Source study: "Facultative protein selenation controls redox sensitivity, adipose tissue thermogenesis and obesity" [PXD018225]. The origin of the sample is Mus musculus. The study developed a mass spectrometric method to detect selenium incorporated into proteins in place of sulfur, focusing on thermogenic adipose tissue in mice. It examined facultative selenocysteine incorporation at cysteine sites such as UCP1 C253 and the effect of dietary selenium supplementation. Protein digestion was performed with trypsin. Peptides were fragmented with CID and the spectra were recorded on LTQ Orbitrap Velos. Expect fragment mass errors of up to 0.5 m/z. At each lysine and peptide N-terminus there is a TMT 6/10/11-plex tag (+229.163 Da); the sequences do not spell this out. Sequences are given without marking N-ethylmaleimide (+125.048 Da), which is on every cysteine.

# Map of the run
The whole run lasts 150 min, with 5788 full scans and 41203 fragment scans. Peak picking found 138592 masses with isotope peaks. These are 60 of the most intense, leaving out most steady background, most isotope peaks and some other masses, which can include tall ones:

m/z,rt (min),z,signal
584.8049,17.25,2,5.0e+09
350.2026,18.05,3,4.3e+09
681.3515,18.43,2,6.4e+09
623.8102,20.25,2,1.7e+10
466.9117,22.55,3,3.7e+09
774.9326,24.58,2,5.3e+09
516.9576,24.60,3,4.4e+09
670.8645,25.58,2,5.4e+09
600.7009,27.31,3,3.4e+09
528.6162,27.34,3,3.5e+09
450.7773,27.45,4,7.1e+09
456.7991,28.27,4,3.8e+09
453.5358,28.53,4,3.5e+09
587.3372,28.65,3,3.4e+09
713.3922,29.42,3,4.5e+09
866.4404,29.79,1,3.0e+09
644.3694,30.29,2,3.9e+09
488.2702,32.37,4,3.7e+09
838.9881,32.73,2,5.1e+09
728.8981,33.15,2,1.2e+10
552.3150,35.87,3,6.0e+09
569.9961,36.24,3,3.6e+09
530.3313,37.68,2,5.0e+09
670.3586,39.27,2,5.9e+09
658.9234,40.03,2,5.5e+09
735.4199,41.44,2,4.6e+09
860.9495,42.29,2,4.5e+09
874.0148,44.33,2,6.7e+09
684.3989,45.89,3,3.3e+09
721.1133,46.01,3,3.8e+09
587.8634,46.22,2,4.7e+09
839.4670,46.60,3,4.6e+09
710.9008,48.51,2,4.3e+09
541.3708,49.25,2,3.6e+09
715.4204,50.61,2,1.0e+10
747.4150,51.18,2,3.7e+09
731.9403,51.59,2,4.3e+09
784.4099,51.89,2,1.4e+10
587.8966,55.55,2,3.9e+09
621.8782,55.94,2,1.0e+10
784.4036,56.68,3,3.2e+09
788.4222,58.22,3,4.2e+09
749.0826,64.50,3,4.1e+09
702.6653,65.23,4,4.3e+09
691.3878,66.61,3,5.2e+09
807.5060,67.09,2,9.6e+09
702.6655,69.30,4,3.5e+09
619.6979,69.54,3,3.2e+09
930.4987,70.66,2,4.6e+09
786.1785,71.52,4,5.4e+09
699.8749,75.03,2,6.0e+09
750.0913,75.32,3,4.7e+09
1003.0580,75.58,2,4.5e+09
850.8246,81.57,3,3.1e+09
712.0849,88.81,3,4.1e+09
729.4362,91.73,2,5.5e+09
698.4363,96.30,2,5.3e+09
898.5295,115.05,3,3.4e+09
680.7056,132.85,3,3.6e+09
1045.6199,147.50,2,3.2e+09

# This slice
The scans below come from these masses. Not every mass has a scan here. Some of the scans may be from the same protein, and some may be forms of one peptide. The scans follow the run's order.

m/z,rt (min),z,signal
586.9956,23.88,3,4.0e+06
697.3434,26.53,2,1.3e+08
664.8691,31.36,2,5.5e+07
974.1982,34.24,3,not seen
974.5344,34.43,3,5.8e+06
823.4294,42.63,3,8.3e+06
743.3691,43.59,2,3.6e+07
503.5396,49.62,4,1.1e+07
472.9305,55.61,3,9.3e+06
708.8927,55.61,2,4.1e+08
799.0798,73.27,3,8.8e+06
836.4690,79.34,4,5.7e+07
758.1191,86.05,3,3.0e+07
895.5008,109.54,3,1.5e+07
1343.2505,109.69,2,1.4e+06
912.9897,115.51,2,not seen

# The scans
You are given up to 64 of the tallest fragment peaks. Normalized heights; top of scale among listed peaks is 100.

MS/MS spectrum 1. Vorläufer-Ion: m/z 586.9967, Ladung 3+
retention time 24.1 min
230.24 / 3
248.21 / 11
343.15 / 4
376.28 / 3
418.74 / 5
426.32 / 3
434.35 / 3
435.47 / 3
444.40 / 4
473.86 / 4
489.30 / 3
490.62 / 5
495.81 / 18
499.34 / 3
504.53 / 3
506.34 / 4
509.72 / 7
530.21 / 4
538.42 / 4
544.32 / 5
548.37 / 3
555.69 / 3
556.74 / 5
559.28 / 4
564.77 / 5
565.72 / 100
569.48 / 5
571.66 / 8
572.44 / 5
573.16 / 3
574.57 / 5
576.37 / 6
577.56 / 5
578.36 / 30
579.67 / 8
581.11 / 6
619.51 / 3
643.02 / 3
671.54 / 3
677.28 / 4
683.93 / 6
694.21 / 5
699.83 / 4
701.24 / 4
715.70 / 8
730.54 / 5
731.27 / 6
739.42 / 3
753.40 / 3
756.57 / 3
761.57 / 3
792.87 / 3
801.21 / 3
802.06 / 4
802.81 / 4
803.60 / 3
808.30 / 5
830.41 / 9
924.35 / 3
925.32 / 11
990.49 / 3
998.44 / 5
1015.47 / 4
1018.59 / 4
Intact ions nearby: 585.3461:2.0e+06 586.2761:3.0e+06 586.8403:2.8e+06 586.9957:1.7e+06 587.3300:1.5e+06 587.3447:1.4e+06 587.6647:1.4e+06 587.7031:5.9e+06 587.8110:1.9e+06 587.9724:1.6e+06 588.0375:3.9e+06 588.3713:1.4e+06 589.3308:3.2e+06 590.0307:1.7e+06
Peptide candidates: no peptide assigned

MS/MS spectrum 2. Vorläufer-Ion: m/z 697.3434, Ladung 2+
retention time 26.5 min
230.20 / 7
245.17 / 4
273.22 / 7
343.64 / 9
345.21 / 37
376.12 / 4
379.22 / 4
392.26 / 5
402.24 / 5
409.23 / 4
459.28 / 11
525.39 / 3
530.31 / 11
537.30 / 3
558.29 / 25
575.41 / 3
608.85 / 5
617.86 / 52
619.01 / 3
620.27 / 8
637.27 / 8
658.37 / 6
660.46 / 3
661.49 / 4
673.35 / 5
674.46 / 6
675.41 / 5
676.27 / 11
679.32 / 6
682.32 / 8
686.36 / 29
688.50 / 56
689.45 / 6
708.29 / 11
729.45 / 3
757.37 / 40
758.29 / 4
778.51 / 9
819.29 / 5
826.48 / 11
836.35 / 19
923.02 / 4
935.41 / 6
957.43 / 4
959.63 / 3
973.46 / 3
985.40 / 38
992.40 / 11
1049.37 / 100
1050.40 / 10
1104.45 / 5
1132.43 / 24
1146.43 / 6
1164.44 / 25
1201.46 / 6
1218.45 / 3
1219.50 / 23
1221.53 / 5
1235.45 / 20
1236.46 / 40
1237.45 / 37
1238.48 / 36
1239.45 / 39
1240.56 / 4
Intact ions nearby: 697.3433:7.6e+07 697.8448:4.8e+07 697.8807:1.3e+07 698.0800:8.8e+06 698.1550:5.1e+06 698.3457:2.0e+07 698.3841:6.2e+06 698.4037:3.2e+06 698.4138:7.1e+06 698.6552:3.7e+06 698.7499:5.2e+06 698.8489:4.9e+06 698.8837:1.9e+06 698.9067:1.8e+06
Peptide candidates: {"DGGVQACFSR": "almost certain, 99%"}
Protein: Guanine nucleotide-binding protein G(i) subunit alpha-3 (Gnai3, Q9DC51)
Peak annotations:
- 1049.37: y9
- 688.50: parent-H2O++
- 757.37: b6
- 985.40: b7
- 345.21: b1
- 686.36: b5
- 558.29: b4
- 1132.43: b8
- 1219.50: b9
- 836.35: y6
- 530.31: a4
- 992.40: y8
- 708.29: y5
- 459.28: b3
- 1050.40: y9 iso1
- 637.27: y4
- 620.27: y4-NH3
- 658.37: a5
- 1201.46: b9-H2O
- 935.41: y7
- 392.26: y3-NH3
- 819.29: y6-NH3
- 402.24: b2
- 758.29: b6 iso1
- 245.17: y2-NH3
- 957.43: a7
- 409.23: y3
- 729.45: a6
- 525.39: y9++

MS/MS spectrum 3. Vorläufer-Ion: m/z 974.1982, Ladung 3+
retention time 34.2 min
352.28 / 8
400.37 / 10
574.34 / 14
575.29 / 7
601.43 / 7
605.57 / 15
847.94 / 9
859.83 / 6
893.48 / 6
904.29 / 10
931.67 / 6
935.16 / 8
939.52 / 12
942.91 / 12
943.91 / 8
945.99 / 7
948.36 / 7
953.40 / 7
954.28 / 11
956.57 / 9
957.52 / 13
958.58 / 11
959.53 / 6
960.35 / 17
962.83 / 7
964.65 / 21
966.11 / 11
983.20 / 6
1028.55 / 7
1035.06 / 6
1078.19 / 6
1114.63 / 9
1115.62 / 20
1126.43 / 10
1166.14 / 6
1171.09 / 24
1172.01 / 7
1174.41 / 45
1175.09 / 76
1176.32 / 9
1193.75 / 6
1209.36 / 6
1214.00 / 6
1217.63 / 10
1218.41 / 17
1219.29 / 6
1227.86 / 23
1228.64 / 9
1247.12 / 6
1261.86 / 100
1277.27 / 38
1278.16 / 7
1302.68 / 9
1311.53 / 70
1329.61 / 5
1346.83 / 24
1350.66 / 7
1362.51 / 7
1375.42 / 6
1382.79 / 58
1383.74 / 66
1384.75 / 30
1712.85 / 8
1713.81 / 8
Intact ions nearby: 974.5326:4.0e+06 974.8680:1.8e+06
Peptide candidates: {"AVSSPPTSPRPGSAATISSSASNIVPPR": "highly likely, 90%"}
Protein: Signal recognition particle subunit SRP72 (Srp72, F8VQC1)
Peak annotations:
- 1382.79: y14-NH3
- 1174.41: y24++
- 1171.09: b23++
- 1346.83: b12-NH3
- 1227.86: y12
- 605.57: b10++
- 574.34: b4
- 400.37: b2
- 1217.63: y25++
- 904.29: b17++
- 1114.63: y11
- 956.57: b8
- 352.28: y3-NH3
- 983.20: y20++

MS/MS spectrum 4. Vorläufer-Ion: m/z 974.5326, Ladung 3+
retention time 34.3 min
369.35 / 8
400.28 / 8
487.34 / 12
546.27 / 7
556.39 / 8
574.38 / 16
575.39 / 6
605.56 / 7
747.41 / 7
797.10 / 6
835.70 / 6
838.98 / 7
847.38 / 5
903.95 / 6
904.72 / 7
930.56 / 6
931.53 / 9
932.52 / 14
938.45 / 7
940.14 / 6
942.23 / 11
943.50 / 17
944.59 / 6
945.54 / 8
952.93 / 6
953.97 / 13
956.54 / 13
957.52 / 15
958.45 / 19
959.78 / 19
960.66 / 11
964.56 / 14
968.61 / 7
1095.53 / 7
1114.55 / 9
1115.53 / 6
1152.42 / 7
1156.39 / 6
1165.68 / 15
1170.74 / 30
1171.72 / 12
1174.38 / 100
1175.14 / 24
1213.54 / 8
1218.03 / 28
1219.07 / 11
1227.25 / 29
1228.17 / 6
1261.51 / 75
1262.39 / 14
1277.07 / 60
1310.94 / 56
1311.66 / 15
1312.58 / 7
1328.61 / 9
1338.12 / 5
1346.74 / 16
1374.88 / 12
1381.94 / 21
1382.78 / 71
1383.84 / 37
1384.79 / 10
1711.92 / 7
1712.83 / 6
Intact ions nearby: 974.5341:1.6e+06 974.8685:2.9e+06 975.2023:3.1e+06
Peptide candidates: {"AVSSPPTSPRPGSAATISSSASNIVPPR selected as M+1": "highly likely, 90%"}
Protein: Signal recognition particle subunit SRP72 (Srp72, F8VQC1)
Peak annotations:
- 1174.38: y24++
- 1261.51: y26++
- 1382.78: y14-NH3
- 1277.07: b25++
- 1310.94: y27++
- 1383.84: y14-NH3 iso1
- 1170.74: b23++
- 1227.25: b24++
- 1218.03: y25++ or b24-H2O++
- 1346.74: b12-NH3
- 574.38: b4
- 1311.66: y13-NH3
- 956.54: b8
- 487.34: b3
- 1114.55: y11
- 1328.61: y13
- 369.35: y3
- 400.28: b2
- 556.39: b4-H2O
- 1312.58: y13-NH3 iso1
- 546.27: a4
- 1711.92: y18
- 797.10: b15++
- 1115.53: y11 iso1
- 1712.83: y18 iso1
- 575.39: b4 iso1
- 903.95: b17++

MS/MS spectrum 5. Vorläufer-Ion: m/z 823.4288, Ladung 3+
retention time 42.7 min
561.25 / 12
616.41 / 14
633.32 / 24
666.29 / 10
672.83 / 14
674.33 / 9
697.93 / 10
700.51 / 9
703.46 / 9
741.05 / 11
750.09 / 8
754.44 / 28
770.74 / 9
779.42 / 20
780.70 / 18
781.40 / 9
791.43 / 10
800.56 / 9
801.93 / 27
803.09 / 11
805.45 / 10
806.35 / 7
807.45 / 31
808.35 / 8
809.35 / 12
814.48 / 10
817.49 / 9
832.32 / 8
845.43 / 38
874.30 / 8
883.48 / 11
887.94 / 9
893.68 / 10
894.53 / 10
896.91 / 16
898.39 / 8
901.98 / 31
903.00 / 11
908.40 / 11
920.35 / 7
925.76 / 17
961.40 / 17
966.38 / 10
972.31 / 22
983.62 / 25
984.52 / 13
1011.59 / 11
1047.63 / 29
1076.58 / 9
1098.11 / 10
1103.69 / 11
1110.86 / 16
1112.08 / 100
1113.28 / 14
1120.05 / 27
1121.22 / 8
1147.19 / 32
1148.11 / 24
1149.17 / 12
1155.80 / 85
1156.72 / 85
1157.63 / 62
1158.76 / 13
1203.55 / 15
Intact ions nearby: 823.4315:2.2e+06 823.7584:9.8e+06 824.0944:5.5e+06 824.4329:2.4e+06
Peptide candidates: {"SENE(me)EELEKELYQEAR": "about even, 50%", "SE(me)NEEELEKELYQEAR": "less likely, 35%", "something unlisted": "less likely, 15%"}
Localization is not certain.
Protein: Metaxin-1 (Mtx1, P47802)
Peak annotations (top candidate):
- 1112.08: b14++
- 845.43: b10++
- 901.98: b11++
- 1047.63: b13++
- 754.44: y10++
- 983.62: b12++
- 633.32: y8++
- 779.42: y6
- 961.40: b6
- 1203.55: b8
- 883.48: y12++
- 908.40: y7
- 666.29: y5
- 697.93: y9++
- 1076.58: y15++
- 703.46: b4
- 832.32: b5

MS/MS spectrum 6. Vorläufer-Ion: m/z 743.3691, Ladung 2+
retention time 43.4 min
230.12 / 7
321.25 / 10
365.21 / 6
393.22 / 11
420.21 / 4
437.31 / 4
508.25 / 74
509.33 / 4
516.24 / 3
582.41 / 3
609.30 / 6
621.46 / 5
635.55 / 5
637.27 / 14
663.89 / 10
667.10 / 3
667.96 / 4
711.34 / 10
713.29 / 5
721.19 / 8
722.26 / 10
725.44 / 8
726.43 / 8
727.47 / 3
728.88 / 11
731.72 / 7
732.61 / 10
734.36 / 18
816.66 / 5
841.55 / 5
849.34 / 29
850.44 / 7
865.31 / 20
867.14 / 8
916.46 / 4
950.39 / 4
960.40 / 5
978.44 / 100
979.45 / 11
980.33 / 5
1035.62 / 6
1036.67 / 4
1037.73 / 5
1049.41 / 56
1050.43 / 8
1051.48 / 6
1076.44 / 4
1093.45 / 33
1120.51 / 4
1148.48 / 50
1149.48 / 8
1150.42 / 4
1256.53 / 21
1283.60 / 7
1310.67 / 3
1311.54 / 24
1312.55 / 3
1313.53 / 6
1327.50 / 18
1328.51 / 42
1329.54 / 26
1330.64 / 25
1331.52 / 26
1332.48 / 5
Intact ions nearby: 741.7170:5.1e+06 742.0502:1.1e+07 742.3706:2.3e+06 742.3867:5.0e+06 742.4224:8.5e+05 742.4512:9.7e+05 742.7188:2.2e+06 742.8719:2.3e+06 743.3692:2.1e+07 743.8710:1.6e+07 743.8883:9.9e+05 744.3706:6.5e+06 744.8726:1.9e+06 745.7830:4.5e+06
Peptide candidates: {"YDECLAVYR": "almost certain, 99%"}
Protein: Signal recognition particle subunit SRP72 (Srp72, F8VQC1)
Peak annotations:
- 978.44: y7
- 508.25: y4 or b2
- 1049.41: b6
- 1148.48: b7
- 1093.45: y8
- 849.34: y6
- 1311.54: b8
- 865.31: b4
- 734.36: parent-H2O++
- 637.27: b3
- 979.45: y7 iso1
- 393.22: b1
- 1149.48: b7 iso1
- 1050.43: b6 iso1
- 1283.60: a8
- 850.44: y6 iso1
- 365.21: a1
- 609.30: a3
- 621.46: y5
- 420.21: y3-NH3
- 1120.51: a7
- 437.31: y3
- 1076.44: y8-NH3
- 950.39: a5
- 1312.55: b8 iso1

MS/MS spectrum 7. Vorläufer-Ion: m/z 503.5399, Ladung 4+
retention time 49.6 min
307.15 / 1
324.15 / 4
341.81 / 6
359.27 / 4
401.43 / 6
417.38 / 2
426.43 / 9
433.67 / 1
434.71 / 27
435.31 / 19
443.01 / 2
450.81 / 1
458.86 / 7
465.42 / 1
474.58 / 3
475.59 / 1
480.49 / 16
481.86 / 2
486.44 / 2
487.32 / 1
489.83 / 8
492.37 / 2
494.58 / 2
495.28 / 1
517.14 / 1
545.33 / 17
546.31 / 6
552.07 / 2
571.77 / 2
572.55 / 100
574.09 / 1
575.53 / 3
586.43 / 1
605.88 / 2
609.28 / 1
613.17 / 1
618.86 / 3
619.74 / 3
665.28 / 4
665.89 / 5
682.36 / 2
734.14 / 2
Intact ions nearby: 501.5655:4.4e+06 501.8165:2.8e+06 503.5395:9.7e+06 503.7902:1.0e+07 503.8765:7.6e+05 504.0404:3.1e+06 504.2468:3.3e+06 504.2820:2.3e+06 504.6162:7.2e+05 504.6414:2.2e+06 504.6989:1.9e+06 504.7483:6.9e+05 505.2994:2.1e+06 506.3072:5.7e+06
Peptide candidates: {"VKDVAGDWHWALR": "almost certain, 99%"}
Protein: Protein spinster homolog 1 (Spns1, Q8R0G7)
Peak annotations:
- 572.55: b7++
- 434.71: y6++
- 545.33: y4
- 426.43: y6-NH3++
- 489.83: b9+++
- 401.43: b3++
- 546.31: y4 iso1
- 359.27: y3
- 734.14: b9++
- 492.37: y7++

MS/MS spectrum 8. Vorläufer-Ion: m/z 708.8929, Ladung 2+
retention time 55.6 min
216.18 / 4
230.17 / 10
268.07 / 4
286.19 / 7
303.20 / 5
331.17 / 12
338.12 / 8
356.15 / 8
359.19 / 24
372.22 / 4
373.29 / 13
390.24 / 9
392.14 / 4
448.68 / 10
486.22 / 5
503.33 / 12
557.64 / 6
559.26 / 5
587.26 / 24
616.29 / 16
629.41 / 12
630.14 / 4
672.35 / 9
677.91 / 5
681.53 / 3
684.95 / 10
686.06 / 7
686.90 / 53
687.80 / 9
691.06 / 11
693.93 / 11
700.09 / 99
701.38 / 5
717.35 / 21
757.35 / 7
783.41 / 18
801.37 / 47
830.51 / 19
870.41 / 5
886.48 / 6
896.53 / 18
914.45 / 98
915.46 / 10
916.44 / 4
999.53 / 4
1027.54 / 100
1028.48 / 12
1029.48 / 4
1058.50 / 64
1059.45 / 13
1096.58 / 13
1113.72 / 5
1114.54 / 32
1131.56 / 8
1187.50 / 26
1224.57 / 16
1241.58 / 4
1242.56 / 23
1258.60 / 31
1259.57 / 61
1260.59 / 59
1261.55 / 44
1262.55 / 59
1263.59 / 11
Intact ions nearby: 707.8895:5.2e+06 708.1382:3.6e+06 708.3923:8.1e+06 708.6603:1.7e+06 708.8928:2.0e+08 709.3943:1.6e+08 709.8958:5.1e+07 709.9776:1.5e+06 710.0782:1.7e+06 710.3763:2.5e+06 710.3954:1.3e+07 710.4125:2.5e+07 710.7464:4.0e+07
Peptide candidates: {"ECLTLLSQR": "almost certain, 99%"}
Protein: Metaxin-1 (Mtx1, P47802)
Peak annotations:
- 1027.54: b6
- 700.09: parent-H2O++
- 914.45: b5
- 1058.50: y8
- 801.37: b4
- 1114.54: b7
- 587.26: b2
- 359.19: b1
- 1242.56: b8
- 717.35: y6
- 830.51: y7
- 783.41: b4-H2O
- 616.29: y5
- 1224.57: b8-H2O
- 1096.58: b7-H2O
- 1059.45: y8 iso1
- 1028.48: b6 iso1
- 331.17: a1
- 503.33: y4
- 915.46: b5 iso1
- 672.35: a3
- 390.24: y3
- 286.19: y2-NH3
- 886.48: a5
- 303.20: y2
- 486.22: y4-NH3
- 559.26: a2
- 999.53: a6
- 372.22: y3-H2O

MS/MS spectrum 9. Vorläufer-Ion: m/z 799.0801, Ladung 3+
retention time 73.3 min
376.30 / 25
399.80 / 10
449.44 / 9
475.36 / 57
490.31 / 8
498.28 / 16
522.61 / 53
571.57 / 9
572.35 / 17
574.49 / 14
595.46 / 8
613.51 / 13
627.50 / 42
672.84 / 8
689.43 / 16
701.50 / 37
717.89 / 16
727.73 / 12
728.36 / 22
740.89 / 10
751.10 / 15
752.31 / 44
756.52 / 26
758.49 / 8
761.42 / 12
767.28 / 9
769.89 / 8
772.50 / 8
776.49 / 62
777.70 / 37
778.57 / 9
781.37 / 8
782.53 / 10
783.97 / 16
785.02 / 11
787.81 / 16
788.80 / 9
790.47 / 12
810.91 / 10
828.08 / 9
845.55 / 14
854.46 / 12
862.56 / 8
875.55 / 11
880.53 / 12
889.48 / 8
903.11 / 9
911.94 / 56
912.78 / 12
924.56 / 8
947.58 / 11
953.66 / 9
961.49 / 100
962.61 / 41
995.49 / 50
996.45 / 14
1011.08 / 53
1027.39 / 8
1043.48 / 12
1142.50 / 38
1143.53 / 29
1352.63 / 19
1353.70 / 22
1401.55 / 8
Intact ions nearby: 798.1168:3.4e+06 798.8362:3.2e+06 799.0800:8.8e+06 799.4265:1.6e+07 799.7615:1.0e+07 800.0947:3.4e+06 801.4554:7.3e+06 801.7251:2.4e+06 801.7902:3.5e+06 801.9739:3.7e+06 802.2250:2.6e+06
Peptide candidates: {"GSHM(ox)GTVQPIPCLLSMPTR": "highly likely, 90%"}
Protein: Constitutive coactivator of PPAR-gamma-like protein 1 (FAM120A, Q6A0A9)
Peak annotations:
- 522.61: b8++
- 627.50: b10++
- 1142.50: y9
- 1143.53: y9 iso1
- 1352.63: y11
- 1043.48: b8
- 740.89: y12++
- 903.11: b14++
- 1027.39: y8-H2O

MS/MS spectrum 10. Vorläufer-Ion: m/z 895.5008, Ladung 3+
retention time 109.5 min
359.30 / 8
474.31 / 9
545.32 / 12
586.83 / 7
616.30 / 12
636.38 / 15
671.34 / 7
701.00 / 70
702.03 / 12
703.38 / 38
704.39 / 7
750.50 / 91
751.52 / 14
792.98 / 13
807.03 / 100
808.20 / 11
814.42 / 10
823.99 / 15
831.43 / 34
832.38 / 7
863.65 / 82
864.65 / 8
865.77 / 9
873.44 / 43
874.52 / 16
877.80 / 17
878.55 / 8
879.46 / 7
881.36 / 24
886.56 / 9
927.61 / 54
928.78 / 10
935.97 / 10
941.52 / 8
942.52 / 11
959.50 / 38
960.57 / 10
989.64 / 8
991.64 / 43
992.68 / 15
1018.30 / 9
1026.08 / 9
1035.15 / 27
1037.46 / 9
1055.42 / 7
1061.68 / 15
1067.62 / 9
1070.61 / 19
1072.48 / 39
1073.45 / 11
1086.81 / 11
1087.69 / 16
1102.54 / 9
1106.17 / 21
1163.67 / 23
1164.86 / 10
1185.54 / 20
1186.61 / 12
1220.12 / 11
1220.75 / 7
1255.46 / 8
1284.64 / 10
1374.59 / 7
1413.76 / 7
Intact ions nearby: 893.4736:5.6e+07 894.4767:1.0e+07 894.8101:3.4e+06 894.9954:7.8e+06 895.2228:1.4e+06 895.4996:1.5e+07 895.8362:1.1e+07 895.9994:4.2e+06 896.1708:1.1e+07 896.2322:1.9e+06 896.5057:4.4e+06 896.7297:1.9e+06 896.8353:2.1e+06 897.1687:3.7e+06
Peptide candidates: {"ERVETLSQVEVILQQSAADIAR": "almost certain, 99%"}
Protein: Laminin subunit beta-1 (Lamb1, P02469)
Peak annotations:
- 807.03: b12++
- 750.50: b11++
- 863.65: b13++
- 701.00: b10++
- 927.61: b14++
- 991.64: b15++
- 1072.48: y10
- 959.50: y9
- 703.38: y7
- 831.43: y8
- 1035.15: b16++
- 1163.67: y21++ or b19++
- 1106.17: b18++
- 1185.54: y11
- 1070.61: b17++
- 636.38: b9++
- 1061.68: b17-H2O++
- 1186.61: y11 iso1
- 616.30: y6
- 545.32: y5
- 1220.12: b20++
- 1073.45: y10 iso1
- 814.42: y8-NH3
- 960.57: y9 iso1
- 1284.64: y12
- 474.31: y4
- 1026.08: b16-H2O++
- 359.30: y3 or b1
- 941.52: y9-H2O
- 586.83: b8++
- 704.39: y7 iso1
- 832.38: y8 iso1
- 1055.42: y10-NH3
- 1413.76: y13

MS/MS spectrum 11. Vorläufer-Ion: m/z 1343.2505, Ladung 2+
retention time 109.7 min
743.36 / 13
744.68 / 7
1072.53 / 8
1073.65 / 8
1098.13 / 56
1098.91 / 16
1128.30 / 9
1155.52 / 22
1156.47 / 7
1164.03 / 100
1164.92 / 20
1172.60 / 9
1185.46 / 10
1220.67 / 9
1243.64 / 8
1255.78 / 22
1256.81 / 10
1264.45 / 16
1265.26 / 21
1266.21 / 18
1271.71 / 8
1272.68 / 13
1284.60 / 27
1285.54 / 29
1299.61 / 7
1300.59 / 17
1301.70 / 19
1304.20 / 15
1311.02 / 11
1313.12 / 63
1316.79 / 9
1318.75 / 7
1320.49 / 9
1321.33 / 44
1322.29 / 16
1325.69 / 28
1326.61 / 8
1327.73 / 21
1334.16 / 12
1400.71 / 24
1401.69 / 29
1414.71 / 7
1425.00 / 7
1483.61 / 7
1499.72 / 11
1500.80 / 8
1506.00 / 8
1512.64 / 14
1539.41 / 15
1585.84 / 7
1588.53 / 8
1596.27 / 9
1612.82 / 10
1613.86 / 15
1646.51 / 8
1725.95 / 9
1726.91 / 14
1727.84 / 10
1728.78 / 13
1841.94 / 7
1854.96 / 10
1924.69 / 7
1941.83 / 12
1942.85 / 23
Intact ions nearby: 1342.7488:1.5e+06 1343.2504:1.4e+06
Peptide candidates: {"ERVETLSQVEVILQQSAADIAR selected as M+1": "highly likely, 85%", "something unlisted": "less likely, 15%"}
Protein: Laminin subunit beta-1 (Lamb1, P02469)
Peak annotations:
- 1164.03: y21++ or b19++
- 1284.60: y12
- 1400.71: b10
- 1255.78: b21++
- 1155.52: b8-NH3
- 1512.64: y14
- 743.36: b4
- 1941.83: y18
- 1499.72: b11
- 1612.82: b12
- 1185.46: y11
- 1725.95: b13
- 1172.60: b8
- 1271.71: b9
- 1500.80: b11 iso1
- 1072.53: y10
- 1243.64: a9
- 1156.47: b8-NH3 iso1

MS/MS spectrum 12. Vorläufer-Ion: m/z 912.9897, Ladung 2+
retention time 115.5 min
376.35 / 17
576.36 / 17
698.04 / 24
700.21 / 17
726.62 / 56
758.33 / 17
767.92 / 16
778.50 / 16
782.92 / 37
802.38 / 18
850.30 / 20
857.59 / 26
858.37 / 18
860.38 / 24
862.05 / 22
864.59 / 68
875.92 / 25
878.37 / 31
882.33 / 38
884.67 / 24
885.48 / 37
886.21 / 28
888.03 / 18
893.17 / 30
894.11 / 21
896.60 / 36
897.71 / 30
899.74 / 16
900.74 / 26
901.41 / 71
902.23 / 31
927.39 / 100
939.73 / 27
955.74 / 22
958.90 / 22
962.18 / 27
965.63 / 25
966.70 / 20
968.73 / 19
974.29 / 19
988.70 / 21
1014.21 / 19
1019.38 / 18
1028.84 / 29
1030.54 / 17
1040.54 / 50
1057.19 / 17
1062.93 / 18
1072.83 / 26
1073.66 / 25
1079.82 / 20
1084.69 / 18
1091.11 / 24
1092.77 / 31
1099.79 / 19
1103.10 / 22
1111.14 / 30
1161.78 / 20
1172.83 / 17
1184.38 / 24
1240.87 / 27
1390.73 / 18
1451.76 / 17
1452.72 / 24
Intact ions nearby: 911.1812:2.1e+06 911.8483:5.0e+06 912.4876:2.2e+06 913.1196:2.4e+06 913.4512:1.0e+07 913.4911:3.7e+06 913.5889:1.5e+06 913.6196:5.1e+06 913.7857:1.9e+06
Peptide candidates: unassigned

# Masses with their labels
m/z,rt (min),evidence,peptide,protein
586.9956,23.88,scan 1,unassigned,-
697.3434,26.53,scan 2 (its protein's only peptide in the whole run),DGGVQACFSR,Gnai3 (rests on one peptide)
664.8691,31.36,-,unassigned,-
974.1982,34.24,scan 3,AVSSPPTSPRPGSAATISSSASNIVPPR,Srp72
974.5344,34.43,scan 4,AVSSPPTSPRPGSAATISSSASNIVPPR selected as M+1,Srp72
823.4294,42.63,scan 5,SENE(me)EELEKELYQEAR (site uncertain),Mtx1
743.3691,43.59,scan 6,YDECLAVYR,Srp72
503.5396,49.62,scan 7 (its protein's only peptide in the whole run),VKDVAGDWHWALR,Spns1 (rests on one peptide)
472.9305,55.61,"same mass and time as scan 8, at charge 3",ECLTLLSQR,Mtx1
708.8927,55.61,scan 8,ECLTLLSQR,Mtx1
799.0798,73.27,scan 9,GSHM(ox)GTVQPIPCLLSMPTR,FAM120A
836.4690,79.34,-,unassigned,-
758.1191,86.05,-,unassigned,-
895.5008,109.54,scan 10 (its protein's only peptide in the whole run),ERVETLSQVEVILQQSAADIAR,Lamb1 (rests on one peptide)
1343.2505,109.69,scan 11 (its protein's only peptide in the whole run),ERVETLSQVEVILQQSAADIAR selected as M+1,Lamb1 (rests on one peptide)
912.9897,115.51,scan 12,unassigned,-

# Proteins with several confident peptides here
- Scans 3, 4 and 6: 2 peptides of Signal recognition particle subunit SRP72 (Srp72, F8VQC1). These scans cover residues 125-133 and 618-645 of its 671 residues.
- Scans 5 and 8: 2 peptides of Metaxin-1 (Mtx1, P47802). These scans cover residues 160-184 of its 317 residues.